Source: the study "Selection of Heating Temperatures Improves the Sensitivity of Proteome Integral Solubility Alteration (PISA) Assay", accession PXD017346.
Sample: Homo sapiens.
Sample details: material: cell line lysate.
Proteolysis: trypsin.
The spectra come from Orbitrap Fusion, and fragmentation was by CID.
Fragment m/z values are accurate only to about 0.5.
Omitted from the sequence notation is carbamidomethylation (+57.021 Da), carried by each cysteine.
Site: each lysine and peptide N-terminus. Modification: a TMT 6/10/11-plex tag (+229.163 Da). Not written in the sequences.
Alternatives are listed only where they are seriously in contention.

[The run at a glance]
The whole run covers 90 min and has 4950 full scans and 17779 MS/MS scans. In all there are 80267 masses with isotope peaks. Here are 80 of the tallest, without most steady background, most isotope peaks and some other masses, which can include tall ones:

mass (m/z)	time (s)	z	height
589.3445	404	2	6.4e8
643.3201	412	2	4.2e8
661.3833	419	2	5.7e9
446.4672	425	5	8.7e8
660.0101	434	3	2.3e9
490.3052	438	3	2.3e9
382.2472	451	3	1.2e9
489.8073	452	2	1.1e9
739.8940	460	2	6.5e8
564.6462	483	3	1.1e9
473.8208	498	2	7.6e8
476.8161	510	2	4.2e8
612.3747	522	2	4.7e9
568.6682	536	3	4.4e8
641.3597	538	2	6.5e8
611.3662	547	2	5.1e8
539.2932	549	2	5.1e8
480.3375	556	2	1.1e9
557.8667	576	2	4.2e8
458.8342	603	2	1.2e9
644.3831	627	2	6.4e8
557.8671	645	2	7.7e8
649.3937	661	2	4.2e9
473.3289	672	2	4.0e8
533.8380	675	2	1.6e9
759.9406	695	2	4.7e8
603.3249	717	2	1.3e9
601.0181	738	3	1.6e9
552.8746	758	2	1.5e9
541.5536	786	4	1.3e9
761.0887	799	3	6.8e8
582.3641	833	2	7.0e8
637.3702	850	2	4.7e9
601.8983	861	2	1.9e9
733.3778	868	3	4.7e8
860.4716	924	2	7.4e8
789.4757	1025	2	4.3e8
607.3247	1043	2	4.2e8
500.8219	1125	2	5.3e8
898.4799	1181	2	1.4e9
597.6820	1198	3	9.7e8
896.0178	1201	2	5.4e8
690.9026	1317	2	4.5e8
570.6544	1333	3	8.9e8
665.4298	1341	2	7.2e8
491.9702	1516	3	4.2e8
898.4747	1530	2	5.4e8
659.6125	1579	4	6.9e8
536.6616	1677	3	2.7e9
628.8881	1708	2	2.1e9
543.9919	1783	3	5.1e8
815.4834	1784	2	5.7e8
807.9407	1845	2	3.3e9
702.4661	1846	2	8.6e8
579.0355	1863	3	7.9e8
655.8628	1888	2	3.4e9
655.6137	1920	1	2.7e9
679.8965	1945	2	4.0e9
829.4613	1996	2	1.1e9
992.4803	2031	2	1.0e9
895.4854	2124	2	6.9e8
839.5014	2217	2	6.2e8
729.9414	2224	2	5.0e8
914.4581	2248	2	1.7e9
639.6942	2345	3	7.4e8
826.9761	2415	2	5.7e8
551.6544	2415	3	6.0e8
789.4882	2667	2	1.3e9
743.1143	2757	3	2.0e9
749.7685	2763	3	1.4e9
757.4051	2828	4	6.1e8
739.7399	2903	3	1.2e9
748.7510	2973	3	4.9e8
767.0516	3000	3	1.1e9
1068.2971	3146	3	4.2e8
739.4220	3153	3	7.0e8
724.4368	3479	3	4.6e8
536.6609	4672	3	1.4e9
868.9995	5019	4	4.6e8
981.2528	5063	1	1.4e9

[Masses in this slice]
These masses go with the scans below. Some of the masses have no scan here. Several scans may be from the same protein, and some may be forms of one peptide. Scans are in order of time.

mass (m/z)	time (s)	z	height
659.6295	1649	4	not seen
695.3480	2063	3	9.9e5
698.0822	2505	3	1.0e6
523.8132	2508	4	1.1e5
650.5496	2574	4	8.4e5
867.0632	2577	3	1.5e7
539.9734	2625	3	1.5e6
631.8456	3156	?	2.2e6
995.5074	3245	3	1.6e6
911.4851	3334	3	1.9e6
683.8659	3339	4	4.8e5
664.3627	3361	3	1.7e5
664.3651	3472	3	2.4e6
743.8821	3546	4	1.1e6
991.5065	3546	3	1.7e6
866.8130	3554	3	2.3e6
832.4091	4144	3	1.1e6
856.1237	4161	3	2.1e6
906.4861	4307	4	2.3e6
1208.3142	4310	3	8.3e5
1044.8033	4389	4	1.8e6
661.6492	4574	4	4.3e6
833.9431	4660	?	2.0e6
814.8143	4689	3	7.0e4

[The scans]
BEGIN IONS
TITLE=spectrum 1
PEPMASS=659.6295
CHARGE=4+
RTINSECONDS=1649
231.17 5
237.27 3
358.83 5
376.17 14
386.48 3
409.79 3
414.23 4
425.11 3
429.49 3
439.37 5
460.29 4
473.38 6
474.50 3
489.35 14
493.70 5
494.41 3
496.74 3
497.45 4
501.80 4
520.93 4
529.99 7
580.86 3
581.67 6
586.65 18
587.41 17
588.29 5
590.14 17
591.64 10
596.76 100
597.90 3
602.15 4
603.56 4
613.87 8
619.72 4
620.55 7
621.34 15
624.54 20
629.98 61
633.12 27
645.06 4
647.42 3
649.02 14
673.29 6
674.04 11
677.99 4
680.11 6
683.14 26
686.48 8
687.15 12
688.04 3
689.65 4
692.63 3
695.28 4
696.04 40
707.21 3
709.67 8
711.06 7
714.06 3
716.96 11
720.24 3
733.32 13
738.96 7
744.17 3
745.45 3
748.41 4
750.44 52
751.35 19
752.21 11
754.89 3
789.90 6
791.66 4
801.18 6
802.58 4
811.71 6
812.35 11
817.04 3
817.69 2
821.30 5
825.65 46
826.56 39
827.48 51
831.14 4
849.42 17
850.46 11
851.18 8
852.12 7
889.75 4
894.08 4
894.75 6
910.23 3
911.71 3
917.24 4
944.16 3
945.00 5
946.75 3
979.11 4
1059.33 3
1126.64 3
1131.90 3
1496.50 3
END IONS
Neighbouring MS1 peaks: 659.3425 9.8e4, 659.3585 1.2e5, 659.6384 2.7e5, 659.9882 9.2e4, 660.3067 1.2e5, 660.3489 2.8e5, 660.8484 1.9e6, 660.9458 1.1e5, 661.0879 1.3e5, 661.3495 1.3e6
Peak identities: 376.17: y1 +K | 489.35: y2 +L | 750.44: y4 +CT | 849.42: y5 +V | 586.65: b6++ | 629.98: b7++ +S | 825.65: b10++ +MPY | 894.08: b11++ +H | 596.76: b11+++ | 827.48: b3-NH3 | 733.32: y10++ or y4-NH3 | 751.35: y4 isotope | 850.46: y5 isotope
ID: KEQTLISMPYHVCTLK [very high, 99%]
Source protein: Translocation protein SEC63 homolog (SEC63, Q9UGP8)

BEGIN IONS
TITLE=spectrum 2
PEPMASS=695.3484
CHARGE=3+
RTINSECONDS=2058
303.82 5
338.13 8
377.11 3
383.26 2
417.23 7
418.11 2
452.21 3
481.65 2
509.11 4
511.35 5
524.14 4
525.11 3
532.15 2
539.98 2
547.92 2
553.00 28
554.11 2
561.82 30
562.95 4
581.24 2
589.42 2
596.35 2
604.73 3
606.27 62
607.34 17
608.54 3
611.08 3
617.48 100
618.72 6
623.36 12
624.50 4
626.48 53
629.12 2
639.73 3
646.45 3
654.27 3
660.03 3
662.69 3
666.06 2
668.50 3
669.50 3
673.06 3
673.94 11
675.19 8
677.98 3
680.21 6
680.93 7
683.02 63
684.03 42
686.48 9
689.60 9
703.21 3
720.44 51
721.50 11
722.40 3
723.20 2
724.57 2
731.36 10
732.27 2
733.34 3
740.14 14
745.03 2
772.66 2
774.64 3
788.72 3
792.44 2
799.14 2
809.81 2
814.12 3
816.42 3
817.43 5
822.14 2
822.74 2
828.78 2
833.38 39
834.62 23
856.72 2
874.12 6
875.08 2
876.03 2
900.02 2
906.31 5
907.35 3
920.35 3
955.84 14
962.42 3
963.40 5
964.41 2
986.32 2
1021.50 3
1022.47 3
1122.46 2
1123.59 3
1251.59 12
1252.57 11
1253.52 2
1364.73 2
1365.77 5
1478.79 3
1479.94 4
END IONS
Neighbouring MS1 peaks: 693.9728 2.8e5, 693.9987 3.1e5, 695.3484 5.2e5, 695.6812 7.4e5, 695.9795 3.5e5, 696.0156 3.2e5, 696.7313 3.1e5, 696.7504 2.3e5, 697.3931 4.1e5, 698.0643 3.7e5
Peak identities: 338.13: y2 +YR | 452.21: y3 +N | 606.27: y5 +PG | 720.44: y6 +N | 833.38: y7 +I | 417.23: y7++ | 962.42: y8 +E | 654.27: y11++ +EDT | 731.36: y13++ +GP | 623.36: b3 +FFV | 1021.50: b7 | 1122.46: b8 +T | 561.82: b8++ | 1251.59: b9 +E | 626.48: b9++ | 1364.73: b10 +I | 683.02: b10++ | 1478.79: b11 +N | 740.14: b11++ | 955.84: b15++ | 816.42: y7-NH3 | 553.00: b8-H2O++ | 617.48: b9-H2O++ | 673.94: b10-H2O++ | 689.60: p-H2O+++ | 607.34: y5 isotope | 624.50: b3 isotope | 721.50: y6 isotope | 1252.57: b9 isotope
ID: FFVGPEDTEINPGNYR [very high, 99%]
Source protein: Inositol hexakisphosphate and diphosphoinositol-pentakisphosphate kinase 2 (PPIP5K2, O43314)

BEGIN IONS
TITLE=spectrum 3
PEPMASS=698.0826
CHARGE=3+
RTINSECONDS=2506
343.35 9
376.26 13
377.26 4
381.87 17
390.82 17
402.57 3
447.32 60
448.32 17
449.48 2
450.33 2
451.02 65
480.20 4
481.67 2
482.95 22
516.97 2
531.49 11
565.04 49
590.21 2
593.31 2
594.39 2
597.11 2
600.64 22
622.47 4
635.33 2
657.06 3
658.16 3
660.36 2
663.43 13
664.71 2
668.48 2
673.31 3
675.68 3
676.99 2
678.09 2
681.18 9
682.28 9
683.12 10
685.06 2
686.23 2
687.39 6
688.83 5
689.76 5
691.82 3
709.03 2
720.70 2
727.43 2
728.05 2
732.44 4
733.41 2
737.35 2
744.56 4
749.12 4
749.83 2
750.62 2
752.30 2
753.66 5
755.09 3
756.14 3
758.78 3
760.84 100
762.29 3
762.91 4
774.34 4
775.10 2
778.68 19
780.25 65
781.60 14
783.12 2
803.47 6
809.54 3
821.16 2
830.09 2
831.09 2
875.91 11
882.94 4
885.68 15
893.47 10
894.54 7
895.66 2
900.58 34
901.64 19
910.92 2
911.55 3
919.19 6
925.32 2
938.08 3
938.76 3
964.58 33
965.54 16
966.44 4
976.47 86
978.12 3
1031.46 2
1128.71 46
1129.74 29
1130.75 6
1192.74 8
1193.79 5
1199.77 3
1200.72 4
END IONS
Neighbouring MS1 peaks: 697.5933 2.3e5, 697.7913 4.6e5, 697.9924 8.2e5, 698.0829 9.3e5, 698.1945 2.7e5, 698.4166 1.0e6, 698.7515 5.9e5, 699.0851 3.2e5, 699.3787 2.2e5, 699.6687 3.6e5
Peak identities: 480.20: y4 | 803.47: y7 +PII | 900.58: y8 +P | 451.02: y8++ | 1031.46: y9 +M | 1128.71: y10 +P | 565.04: y10++ | 1199.77: y11 +A | 600.64: y11++ | 657.06: y12++ +I | 778.68: y15++ +GSV | 594.39: b4 | 681.18: b5 +S | 780.25: b6 +V | 390.82: b6++ | 893.47: b7 +I | 447.32: b7++ | 964.58: b8 +A | 482.95: b8++ | 531.49: b9++ +P | 1192.74: b10 +M | 663.43: b5-H2O | 343.35: b1 or y3 | 875.91: y17++ or b15++ | 894.54: b7 isotope | 901.64: y8 isotope | 965.54: b8 isotope | 1129.74: y10 isotope | 1193.79: b10 isotope
ID: LPPGSVIAPMPPIIHAPR [very high, 99%]
Source protein: Splicing factor 3A subunit 1 (SF3A1, Q15459)

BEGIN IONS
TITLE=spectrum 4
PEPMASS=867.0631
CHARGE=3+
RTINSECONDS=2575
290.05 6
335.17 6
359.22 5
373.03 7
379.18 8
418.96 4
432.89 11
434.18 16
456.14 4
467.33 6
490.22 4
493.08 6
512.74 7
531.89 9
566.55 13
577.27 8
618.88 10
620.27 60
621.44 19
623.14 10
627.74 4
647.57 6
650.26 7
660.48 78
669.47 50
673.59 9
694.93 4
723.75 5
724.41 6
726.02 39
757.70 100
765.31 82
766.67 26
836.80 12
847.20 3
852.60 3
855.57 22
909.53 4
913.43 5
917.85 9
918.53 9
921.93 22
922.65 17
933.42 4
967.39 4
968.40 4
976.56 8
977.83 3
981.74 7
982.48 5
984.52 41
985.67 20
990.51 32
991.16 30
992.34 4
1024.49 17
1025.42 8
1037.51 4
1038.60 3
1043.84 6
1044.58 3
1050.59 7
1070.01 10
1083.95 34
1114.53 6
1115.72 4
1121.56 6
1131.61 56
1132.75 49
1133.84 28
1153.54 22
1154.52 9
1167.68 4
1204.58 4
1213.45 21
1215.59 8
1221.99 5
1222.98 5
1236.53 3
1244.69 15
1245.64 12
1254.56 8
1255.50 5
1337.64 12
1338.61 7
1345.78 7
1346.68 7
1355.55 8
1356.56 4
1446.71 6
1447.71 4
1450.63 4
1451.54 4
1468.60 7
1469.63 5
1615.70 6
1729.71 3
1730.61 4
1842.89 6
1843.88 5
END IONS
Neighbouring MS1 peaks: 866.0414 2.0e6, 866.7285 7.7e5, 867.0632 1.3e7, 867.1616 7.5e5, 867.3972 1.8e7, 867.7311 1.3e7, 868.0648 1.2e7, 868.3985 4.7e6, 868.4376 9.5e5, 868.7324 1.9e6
Peak identities: 335.17: y2 +CR | 434.18: y3 +V | 620.27: y4 +W | 379.18: y5++ +H | 984.52: y7 +NI | 1131.61: y8 +F | 566.55: y8++ | 1244.69: y9 +L | 623.14: y9++ | 1345.78: y10 +T | 673.59: y10++ | 1446.71: y11 +T | 917.85: y14++ +VCE | 359.22: b1 +E | 490.22: b2 +M | 650.26: b3 +C | 765.31: b4 +D | 432.89: b5++ +V | 1024.49: b6 +C | 1153.54: b7 +E | 1254.56: b8 +T | 1355.55: b9 +T | 1468.60: b10 +L | 1615.70: b11 +F | 1729.71: b12 +N | 1842.89: b13 +I | 921.93: b13++ | 990.51: b14++ +H | 1083.95: b15++ +W | 1213.45: b17++ +VC | 1114.53: y8-NH3 | 1236.53: b8-H2O | 1337.64: b9-H2O | 669.47: b9-H2O++ | 1450.63: b10-H2O | 726.02: b10-H2O++ | 621.44: y4 isotope | 985.67: y7 isotope | 1025.42: b6 isotope | 1115.72: y8-NH3 isotope | 1132.75: y8 isotope | 1154.52: b7 isotope | 1245.64: y9 isotope | 1255.50: b8 isotope | 1338.61: b9-H2O isotope | 1346.68: y10 isotope | 1356.56: b9 isotope | 1447.71: y11 isotope | 1451.54: b10-H2O isotope | 1469.63: b10 isotope | 1730.61: b12 isotope | 1843.88: b13 isotope
ID: EMCDVCETTLFNIHWVCR [very high, 99%]
Source protein: Lysine-specific demethylase 3B (KDM3B, Q7LBC6)

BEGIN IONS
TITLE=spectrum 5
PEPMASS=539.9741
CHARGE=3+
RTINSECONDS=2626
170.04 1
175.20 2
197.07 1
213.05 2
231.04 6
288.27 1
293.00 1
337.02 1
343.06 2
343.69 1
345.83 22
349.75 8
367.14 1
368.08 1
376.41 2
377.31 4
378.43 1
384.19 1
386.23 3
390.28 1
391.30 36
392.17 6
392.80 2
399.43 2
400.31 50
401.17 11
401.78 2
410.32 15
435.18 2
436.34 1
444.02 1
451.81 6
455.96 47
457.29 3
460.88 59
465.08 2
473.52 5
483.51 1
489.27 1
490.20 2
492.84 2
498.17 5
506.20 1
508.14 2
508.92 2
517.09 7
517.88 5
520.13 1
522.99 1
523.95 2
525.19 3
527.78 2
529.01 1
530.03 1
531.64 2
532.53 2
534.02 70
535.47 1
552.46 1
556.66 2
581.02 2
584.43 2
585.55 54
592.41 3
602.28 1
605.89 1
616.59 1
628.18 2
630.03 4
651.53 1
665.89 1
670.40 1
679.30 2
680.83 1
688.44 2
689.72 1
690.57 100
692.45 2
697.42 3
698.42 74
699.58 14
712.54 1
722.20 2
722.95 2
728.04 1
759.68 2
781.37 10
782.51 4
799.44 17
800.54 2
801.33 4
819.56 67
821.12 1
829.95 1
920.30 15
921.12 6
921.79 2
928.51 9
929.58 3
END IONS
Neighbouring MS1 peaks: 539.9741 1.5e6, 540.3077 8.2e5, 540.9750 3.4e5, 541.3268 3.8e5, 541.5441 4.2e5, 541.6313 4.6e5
Peak identities: 690.57: y6 | 345.83: y6++ | 819.56: y7 +E | 410.32: y7++ | 920.30: y8 +T | 460.88: y8++ | 585.55: b3 +LLE | 698.42: b4 +I | 349.75: b4++ | 799.44: b5 +T | 400.31: b5++ | 928.51: b6 +E | 527.78: b8++ +GS[Dehydrated] | 592.41: b9++ +E | 781.37: b5-H2O | 455.96: b6-H2O++ | 534.02: p-H2O+++ | 699.58: b4 isotope | 782.51: b5-H2O isotope | 800.54: b5 isotope | 921.12: y8 isotope | 929.58: b6 isotope
ID: LLEITEGS[Dehydrated]EFLR [moderate, 70%] or LLEITEGSE[Dehydrated]FLR [very low, 15%]
Source protein: Iron-sulfur cluster assembly 2 homolog, mitochondrial (ISCA2, Q86U28)

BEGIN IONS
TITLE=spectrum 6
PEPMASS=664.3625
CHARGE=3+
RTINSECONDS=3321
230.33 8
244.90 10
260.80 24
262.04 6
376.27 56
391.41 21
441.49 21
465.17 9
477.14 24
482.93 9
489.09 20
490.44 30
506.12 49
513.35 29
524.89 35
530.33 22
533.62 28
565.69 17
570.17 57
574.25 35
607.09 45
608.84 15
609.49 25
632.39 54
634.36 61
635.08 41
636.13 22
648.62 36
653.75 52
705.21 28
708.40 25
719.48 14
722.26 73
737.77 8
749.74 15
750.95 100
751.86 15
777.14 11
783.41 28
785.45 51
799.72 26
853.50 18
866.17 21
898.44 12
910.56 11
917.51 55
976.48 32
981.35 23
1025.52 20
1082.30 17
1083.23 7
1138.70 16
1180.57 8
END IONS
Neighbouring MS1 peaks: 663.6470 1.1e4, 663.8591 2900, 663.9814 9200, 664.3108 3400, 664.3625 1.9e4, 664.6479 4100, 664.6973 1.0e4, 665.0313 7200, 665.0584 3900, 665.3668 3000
Peak identities: 391.41: y3 +ESR | 609.49: y5 +AF | 722.26: y6 +I | 853.50: y7 +M | 1180.57: y10 +VDL | 719.48: y12++ +AW | 910.56: b6 | 1025.52: b7 +D | 513.35: b7++ | 1138.70: b8 +L | 570.17: b8++ | 465.17: b2-H2O | 783.41: a5
ID: RPAAWVDLMIAFESR [very high, 98%]
Source protein: Heat shock 70 kDa protein 12A (HSPA12A, O43301)

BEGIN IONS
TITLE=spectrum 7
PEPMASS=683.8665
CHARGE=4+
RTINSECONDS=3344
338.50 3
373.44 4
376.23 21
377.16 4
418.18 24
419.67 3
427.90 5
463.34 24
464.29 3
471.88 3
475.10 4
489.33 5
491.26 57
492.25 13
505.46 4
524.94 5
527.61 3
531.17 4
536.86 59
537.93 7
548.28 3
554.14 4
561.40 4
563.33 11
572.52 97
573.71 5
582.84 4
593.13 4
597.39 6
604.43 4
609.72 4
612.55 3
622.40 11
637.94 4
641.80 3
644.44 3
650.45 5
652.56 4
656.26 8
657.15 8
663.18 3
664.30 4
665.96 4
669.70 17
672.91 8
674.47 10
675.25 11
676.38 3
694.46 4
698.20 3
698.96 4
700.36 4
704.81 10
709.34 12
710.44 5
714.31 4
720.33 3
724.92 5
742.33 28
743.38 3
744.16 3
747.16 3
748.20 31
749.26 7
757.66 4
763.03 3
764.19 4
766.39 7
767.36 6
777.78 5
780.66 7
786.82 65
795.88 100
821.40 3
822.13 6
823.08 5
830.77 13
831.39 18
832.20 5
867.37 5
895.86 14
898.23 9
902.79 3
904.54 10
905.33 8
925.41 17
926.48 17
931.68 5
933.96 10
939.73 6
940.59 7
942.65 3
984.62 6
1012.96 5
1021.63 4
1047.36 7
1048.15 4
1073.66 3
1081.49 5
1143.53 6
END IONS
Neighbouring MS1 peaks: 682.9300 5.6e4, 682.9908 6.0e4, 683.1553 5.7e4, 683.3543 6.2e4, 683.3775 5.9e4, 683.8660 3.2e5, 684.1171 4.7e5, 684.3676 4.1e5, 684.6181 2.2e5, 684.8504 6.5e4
Peak identities: 376.23: y1 +K | 491.26: y2 +D | 622.40: y3 +M | 709.34: y4 +S | 766.39: y5 +G | 867.37: y6 +T | 795.88: y13++ | 831.39: y14++ +A | 904.54: y15++ +F | 694.46: b4 | 925.41: b6 +CA | 463.34: b6++ | 536.86: b7++ +F | 1143.53: b8 +A | 572.52: b8++ | 898.23: b14++ | 933.96: b15++ +A | 377.16: y1 isotope | 710.44: y4 isotope
ID: YVTTCAFAPNTLLLATGSMDK [very high, 99%]
Source protein: WD repeat, SAM and U-box domain-containing protein 1 (WDSUB1, Q8N9V3)

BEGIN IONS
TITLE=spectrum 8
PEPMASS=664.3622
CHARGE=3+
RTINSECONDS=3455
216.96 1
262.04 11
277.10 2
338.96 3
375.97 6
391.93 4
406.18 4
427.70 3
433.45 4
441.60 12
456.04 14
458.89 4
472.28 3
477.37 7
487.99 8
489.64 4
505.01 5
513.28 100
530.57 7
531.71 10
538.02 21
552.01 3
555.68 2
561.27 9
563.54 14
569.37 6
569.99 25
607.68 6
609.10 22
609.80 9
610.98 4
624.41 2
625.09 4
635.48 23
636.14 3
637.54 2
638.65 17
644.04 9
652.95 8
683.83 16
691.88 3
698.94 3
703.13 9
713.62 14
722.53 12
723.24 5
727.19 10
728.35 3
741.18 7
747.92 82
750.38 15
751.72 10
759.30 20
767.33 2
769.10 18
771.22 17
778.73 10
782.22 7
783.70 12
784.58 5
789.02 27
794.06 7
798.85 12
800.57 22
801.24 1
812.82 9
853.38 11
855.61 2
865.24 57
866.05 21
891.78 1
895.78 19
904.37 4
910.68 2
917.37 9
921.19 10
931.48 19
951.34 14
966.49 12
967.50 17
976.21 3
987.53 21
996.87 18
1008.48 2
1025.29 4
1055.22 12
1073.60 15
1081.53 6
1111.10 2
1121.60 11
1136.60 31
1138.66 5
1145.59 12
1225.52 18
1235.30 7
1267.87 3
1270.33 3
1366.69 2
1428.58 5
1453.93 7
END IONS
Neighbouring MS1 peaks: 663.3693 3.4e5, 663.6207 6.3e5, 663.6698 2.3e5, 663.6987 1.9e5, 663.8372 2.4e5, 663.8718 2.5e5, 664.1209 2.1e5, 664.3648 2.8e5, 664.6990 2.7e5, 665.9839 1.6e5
The same precursor as scan 6, but 2 min later. Recurring here: that scan's b6, b7++, b8, b8++, y5, y6 and y7.
Peak identities: 262.04: y2 +SR | 538.02: y4 +FE | 609.10: y5 +A | 722.53: y6 +I | 853.38: y7 +M | 966.49: y8 +L | 1081.53: y9 +D | 1366.69: y11 +WV | 683.83: y11++ | 910.68: b6 | 456.04: b6++ | 513.28: b7++ +D | 1138.66: b8 +L | 569.99: b8++ | 635.48: b9++ +M | 691.88: b10++ +I | 1453.93: b11 +A | 865.24: b13++ +FE
ID: RPAAWVDLMIAFESR [very high, 99%]
Source protein: Heat shock 70 kDa protein 12A (HSPA12A, O43301)

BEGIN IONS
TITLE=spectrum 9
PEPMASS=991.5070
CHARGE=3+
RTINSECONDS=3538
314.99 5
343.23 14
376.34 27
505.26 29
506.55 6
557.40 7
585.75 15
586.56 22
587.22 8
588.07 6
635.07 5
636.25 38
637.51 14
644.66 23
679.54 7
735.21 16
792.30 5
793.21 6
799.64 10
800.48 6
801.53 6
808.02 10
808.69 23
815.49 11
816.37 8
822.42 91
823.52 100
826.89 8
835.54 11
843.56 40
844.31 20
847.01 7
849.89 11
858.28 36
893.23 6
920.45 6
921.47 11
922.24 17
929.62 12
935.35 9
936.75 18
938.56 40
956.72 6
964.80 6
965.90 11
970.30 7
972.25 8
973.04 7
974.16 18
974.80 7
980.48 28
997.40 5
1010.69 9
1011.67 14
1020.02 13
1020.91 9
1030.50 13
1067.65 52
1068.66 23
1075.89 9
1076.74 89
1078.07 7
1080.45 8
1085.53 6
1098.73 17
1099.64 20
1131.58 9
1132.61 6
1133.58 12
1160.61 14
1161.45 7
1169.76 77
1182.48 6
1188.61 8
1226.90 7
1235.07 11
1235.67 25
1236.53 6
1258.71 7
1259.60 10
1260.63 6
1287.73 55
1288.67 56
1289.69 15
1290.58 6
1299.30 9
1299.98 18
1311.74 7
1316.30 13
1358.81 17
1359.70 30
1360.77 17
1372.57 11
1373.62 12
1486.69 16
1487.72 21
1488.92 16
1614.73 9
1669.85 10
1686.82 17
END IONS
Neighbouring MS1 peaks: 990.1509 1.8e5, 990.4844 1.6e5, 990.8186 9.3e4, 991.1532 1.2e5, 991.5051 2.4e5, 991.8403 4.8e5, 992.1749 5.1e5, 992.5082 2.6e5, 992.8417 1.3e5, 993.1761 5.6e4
Peak identities: 376.34: y1 +K | 505.26: y2 +E | 636.25: y3 +M | 822.42: y4 +W | 1372.57: y8 | 1486.69: y9 +N | 1614.73: y10 +Q | 808.02: y10++ | 843.56: y11++ +A | 921.47: y13++ +GV | 972.25: y14++ +T | 343.23: b1 +L | 587.22: b3 +PF | 815.49: b5 +LD | 1030.50: b7 +SQ | 1131.58: b8 +T | 1188.61: b9 +G | 1287.73: b10 +V | 644.66: b10++ | 1358.81: b11 +A | 858.28: b14++ +QNN | 1075.89: b17++ +CYI | 1235.07: b19++ +WM | 1299.30: b20++ +E | 1010.69: b16-H2O++ | 1132.61: b8 isotope | 1288.67: b10 isotope
ID: LPFLDSQTGVAQNNCYIWMEK [very high, 99%]
Source protein: Zinc finger protein neuro-d4 (DPF1, Q92782) (or a close relative)

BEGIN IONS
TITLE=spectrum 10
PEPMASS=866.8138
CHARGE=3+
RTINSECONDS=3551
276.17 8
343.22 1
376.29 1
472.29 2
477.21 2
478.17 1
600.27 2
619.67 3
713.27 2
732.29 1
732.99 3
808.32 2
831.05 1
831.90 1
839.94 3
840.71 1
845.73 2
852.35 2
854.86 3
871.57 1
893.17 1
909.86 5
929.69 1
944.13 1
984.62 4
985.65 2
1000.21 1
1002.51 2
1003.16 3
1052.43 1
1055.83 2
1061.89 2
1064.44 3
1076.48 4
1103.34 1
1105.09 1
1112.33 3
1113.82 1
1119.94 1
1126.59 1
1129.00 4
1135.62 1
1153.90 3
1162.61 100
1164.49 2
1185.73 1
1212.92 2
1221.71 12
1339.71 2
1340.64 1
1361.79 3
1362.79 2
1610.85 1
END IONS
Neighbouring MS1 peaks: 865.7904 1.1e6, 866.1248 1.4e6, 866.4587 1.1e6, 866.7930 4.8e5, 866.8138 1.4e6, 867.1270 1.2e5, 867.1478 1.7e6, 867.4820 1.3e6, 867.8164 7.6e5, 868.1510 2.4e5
Peak identities: 276.17: y2 +TR | 1361.79: y11 | 1064.44: y18++ | 1129.00: y19++ +E | 984.62: b7 | 619.67: b9++ +PR | 845.73: b13++ | 909.86: b14++ +Q | 1076.48: b16++ +WF | 1162.61: b18++ +GD | 985.65: b7 isotope | 1362.79: y11 isotope
ID: LEQITGLPRPEIIQWFGDTR [very high, 99%]
Source protein: Homeobox and leucine zipper protein Homez (HOMEZ, Q8IX15)

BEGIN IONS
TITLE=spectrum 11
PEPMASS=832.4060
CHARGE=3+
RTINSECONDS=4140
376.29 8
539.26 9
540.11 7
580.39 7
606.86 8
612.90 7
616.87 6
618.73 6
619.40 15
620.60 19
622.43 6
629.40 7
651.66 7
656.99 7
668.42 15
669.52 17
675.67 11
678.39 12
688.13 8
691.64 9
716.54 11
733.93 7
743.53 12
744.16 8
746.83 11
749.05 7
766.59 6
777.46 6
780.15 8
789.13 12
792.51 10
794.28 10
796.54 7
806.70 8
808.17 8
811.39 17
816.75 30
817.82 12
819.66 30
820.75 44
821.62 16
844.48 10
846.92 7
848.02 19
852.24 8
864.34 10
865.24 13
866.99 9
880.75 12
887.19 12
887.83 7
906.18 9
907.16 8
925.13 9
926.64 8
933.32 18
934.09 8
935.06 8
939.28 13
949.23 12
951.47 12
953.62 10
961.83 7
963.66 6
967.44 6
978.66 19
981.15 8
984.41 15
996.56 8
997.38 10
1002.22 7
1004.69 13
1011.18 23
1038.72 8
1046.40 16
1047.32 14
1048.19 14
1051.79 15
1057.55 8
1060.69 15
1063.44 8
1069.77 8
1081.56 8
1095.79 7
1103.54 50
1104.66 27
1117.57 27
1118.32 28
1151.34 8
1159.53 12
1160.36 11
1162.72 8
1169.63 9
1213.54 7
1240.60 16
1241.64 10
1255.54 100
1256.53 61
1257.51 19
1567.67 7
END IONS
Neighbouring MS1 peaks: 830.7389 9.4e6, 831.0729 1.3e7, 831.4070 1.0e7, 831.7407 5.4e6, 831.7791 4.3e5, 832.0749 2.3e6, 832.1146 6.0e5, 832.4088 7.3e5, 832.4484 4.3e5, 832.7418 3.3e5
Peak identities: 678.39: y5 | 864.34: y6 +W | 1255.54: y9 +PFF | 939.28: y15++ | 933.32: b6 | 1046.40: b7 +L | 1103.54: b8 +G | 1240.60: b9 +H | 669.52: b10++ +P | 816.75: b12++ +FF | 1117.57: b16++ | 733.93: b11-H2O++ | 1104.66: b8 isotope | 1241.64: b9 isotope | 1256.53: y9 isotope
ID: DCLSDLLGHPFFWTWESR [very high, 99%]
Source protein: 2-5A-dependent ribonuclease (RNASEL, Q05823)

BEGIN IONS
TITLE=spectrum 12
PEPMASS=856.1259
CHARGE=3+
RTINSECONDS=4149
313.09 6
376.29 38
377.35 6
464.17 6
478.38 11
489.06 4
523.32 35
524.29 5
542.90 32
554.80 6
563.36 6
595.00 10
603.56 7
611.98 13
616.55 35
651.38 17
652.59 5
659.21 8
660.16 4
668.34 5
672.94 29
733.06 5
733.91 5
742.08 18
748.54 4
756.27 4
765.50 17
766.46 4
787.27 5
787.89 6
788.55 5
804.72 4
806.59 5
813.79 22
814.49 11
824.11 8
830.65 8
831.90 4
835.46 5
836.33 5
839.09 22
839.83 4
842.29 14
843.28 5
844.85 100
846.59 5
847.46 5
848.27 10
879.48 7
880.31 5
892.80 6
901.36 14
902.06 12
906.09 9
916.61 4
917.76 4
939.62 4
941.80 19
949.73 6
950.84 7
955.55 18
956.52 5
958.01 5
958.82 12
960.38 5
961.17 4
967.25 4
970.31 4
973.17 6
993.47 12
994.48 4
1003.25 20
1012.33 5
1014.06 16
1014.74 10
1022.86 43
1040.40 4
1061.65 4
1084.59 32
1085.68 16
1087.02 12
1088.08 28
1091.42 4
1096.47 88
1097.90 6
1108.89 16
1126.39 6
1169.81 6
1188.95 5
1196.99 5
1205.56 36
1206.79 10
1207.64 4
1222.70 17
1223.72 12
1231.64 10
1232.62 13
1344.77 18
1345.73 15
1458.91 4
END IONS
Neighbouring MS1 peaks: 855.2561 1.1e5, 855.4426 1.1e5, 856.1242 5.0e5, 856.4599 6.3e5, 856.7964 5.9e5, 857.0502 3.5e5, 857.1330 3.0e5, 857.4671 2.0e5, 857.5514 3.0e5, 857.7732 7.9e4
Peak identities: 376.29: y1 +K | 523.32: y2 +F | 651.38: y3 +Q | 765.50: y4 +N | 879.48: y5 +N | 993.47: y6 +N | 554.80: y7++ +D | 1222.70: y8 +N | 611.98: y8++ | 668.34: y9++ +I | 742.08: y10++ +F | 806.59: y11++ +E | 955.55: b6 | 478.38: b6++ | 1084.59: b7 +E | 542.90: b7++ | 1231.64: b8 +F | 616.55: b8++ | 1344.77: b9 +I | 672.94: b9++ | 1458.91: b10 +N | 844.85: b12++ +DN | 901.36: b13++ +N | 958.82: b14++ +N | 1022.86: b15++ +Q | 1096.47: b16++ +F | 1205.56: y8-NH3 | 835.46: b12-H2O++ | 1087.02: b16-H2O++ | 814.49: a5 | 377.35: y1 isotope | 524.29: y2 isotope | 766.46: y4 isotope | 956.52: b6 isotope | 994.48: y6 isotope | 1085.68: b7 isotope | 1223.72: y8 isotope | 1345.73: b9 isotope
ID: LEQEILEFINDNNNQFK [very high, 99%]
Source protein: R3H domain-containing protein 2 (R3HDM2, Q9Y2K5)

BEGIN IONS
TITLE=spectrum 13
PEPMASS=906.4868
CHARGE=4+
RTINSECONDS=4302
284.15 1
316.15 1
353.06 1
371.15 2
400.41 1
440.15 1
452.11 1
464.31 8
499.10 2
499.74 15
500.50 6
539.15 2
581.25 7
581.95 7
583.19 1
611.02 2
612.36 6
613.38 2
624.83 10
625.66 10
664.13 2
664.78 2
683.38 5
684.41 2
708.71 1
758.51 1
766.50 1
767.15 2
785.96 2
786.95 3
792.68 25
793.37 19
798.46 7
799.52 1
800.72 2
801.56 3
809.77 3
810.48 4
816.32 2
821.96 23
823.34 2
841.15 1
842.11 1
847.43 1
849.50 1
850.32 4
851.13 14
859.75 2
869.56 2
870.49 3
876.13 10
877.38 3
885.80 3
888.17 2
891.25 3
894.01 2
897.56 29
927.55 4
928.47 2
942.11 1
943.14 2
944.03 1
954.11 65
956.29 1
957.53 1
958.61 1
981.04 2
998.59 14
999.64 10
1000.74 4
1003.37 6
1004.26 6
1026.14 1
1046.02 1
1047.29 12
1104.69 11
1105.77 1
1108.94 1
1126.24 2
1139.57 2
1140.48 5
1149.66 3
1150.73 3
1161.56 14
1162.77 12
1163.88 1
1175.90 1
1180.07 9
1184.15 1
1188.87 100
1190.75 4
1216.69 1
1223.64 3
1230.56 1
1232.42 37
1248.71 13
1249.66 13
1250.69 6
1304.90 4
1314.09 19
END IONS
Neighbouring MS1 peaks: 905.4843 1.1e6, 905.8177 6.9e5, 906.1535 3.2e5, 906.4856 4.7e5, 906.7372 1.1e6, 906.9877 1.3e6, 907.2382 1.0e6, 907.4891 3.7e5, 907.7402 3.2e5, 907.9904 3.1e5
Peak identities: 1003.37: y18++ | 792.68: y22+++ | 876.13: y24+++ +YS | 612.36: b4 | 683.38: b5 +A | 798.46: b6 +D | 927.55: b7 +E | 998.59: b8 +A | 1161.56: b9 +Y | 1248.71: b10 +S | 624.83: b10++ | 613.38: b4 isotope | 684.41: b5 isotope | 799.52: b6 isotope | 928.47: b7 isotope | 999.64: b8 isotope | 1249.66: b10 isotope
ID: VAVIADEAYSPADSVLPTPVAEHSLELMLLSR [high, 90%]
Source protein: FERM domain-containing protein 5 (FRMD5, Q7Z6J6)

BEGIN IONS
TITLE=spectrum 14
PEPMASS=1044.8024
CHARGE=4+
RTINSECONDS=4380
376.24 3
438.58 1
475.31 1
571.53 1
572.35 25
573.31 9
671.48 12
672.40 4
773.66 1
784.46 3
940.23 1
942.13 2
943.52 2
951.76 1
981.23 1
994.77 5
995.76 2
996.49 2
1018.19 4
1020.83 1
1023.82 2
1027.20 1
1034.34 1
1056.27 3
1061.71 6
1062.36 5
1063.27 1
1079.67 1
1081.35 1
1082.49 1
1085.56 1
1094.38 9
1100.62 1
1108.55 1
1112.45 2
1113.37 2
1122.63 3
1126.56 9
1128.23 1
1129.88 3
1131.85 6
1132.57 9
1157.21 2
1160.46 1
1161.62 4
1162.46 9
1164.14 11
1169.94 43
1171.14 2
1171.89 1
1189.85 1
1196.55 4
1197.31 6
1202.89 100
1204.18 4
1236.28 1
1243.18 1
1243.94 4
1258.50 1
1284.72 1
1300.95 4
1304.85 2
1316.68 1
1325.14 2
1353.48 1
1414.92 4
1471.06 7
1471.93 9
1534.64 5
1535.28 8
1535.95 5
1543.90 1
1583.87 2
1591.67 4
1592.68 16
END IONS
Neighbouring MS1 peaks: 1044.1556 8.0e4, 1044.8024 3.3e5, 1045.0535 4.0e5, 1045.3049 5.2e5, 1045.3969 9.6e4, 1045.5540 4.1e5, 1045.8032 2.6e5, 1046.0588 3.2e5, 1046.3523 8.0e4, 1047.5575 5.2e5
Peak identities: 376.24: y1 +K | 572.35: y3 +PV | 671.48: y4 +V | 784.46: y5 +L | 994.77: y7 +PL | 1018.19: b17++ | 1161.62: b20++ +GMV | 1471.06: b25++ | 1534.64: b26++ +Q | 1591.67: b27++ +N | 573.31: y3 isotope | 672.40: y4 isotope | 995.76: y7 isotope
ID: YPLFASGSDDGSVIVCHGMVYNDLLQNPLLVPVK [high, 90%]
Source protein: Ribosome biogenesis protein BOP1 (BOP1, Q14137)

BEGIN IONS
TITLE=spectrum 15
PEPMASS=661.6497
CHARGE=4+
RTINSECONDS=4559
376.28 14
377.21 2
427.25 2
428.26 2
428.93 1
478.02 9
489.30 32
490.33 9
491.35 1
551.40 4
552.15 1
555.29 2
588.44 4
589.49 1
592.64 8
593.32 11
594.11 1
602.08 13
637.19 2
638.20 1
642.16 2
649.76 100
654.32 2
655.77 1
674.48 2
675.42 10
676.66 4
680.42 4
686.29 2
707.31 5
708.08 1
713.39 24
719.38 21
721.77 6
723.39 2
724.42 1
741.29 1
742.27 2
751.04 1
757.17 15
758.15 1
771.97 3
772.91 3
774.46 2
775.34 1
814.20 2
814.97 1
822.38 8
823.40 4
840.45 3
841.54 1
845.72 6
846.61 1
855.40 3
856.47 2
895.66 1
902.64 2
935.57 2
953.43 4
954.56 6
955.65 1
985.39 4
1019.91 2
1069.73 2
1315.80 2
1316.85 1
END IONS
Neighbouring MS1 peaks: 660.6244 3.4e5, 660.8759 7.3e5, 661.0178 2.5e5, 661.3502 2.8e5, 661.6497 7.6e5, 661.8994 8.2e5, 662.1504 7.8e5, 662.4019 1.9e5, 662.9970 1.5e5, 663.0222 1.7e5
Peak identities: 376.28: y1 +K | 489.30: y2 +I | 588.44: y3 +V | 675.42: y4 +S | 771.97: y12++ | 845.72: y13++ +F | 742.27: b5 | 855.40: b6 +L | 954.56: b7 +V | 478.02: b7++ | 602.08: b9++ +FT | 1315.80: b10 +L | 935.57: b15++ | 649.76: b10-H2O++ | 377.21: y1 isotope | 490.33: y2 isotope | 589.49: y3 isotope | 955.65: b7 isotope | 1316.85: b10 isotope
ID: LN[Deamidated]GQVLVFTLPLTDQVSVIK [moderate, 75%]
Source protein: Splicing factor 3A subunit 1 (SF3A1, Q15459), if the peptide is right

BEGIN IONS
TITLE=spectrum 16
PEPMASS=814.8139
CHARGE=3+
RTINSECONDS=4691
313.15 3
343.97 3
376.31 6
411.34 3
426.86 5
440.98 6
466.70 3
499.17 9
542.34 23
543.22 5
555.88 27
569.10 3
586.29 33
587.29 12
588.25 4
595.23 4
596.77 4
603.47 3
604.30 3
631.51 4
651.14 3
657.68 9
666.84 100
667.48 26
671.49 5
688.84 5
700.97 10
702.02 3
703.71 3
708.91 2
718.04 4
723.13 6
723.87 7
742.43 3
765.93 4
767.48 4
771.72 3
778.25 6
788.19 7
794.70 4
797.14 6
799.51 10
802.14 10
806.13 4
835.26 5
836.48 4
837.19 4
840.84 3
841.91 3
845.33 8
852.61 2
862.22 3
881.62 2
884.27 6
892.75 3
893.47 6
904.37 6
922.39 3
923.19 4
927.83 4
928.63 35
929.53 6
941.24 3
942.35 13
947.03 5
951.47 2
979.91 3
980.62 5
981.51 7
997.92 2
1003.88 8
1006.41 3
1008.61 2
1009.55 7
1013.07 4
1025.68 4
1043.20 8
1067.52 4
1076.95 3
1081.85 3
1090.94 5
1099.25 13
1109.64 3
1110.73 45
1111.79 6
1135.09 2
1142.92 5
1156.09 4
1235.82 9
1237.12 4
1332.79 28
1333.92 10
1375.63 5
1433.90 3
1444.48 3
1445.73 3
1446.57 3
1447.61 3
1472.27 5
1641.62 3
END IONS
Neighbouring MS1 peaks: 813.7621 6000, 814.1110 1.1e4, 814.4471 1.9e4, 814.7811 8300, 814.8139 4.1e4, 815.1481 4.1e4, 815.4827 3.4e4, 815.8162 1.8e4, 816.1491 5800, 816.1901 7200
Peak identities: 1235.82: y12 | 1332.79: y13 +P | 666.84: y13++ | 1433.90: y14 +T | 542.34: b3 +QAL | 767.48: b5 +PQ | 1009.55: b7 +LE | 1110.73: b8 +T | 555.88: b8++ | 802.14: b13++ | 1099.25: b19++ | 700.97: b11-H2O++ | 543.22: b3 isotope | 1111.79: b8 isotope | 1333.92: y13 isotope
ID: QALPQLETPPNPSALLALLAR [high, 90%]
Source protein: Calmodulin-regulated spectrin-associated protein 3 (CAMSAP3, Q9P1Y5)

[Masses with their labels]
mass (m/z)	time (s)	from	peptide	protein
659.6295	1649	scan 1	KEQTLISMPYHVCTLK	SEC63
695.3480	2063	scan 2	FFVGPEDTEINPGNYR	PPIP5K2
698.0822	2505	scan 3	LPPGSVIAPMPPIIHAPR	SF3A1
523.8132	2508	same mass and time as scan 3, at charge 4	LPPGSVIAPMPPIIHAPR	SF3A1
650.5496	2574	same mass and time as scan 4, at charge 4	EMCDVCETTLFNIHWVCR	KDM3B
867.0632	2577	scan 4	EMCDVCETTLFNIHWVCR	KDM3B
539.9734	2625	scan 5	LLEITEGS[Dehydrated]EFLR (site uncertain)	ISCA2
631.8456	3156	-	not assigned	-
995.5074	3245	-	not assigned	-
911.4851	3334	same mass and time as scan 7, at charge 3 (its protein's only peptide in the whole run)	YVTTCAFAPNTLLLATGSMDK	WDSUB1 (rests on one peptide)
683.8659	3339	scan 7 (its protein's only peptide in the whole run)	YVTTCAFAPNTLLLATGSMDK	WDSUB1 (rests on one peptide)
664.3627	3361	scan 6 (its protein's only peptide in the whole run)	RPAAWVDLMIAFESR	HSPA12A (rests on one peptide)
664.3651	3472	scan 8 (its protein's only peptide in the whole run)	RPAAWVDLMIAFESR	HSPA12A (rests on one peptide)
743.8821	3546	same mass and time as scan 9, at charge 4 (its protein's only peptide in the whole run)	LPFLDSQTGVAQNNCYIWMEK	DPF1 (or a close relative) (rests on one peptide)
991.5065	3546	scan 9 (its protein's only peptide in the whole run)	LPFLDSQTGVAQNNCYIWMEK	DPF1 (or a close relative) (rests on one peptide)
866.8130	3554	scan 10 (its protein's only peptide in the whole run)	LEQITGLPRPEIIQWFGDTR	HOMEZ (rests on one peptide)
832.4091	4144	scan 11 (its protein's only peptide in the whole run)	DCLSDLLGHPFFWTWESR	RNASEL (rests on one peptide)
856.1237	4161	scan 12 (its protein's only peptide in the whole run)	LEQEILEFINDNNNQFK	R3HDM2 (rests on one peptide)
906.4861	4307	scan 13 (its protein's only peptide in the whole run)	VAVIADEAYSPADSVLPTPVAEHSLELMLLSR	FRMD5 (rests on one peptide)
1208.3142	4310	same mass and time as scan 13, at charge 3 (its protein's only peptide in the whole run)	VAVIADEAYSPADSVLPTPVAEHSLELMLLSR	FRMD5 (rests on one peptide)
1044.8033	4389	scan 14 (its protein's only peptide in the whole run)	YPLFASGSDDGSVIVCHGMVYNDLLQNPLLVPVK	BOP1 (rests on one peptide)
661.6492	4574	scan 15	LN[Deamidated]GQVLVFTLPLTDQVSVIK (uncertain)	SF3A1, if the peptide is right
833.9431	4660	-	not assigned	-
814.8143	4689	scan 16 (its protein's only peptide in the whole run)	QALPQLETPPNPSALLALLAR	CAMSAP3 (rests on one peptide)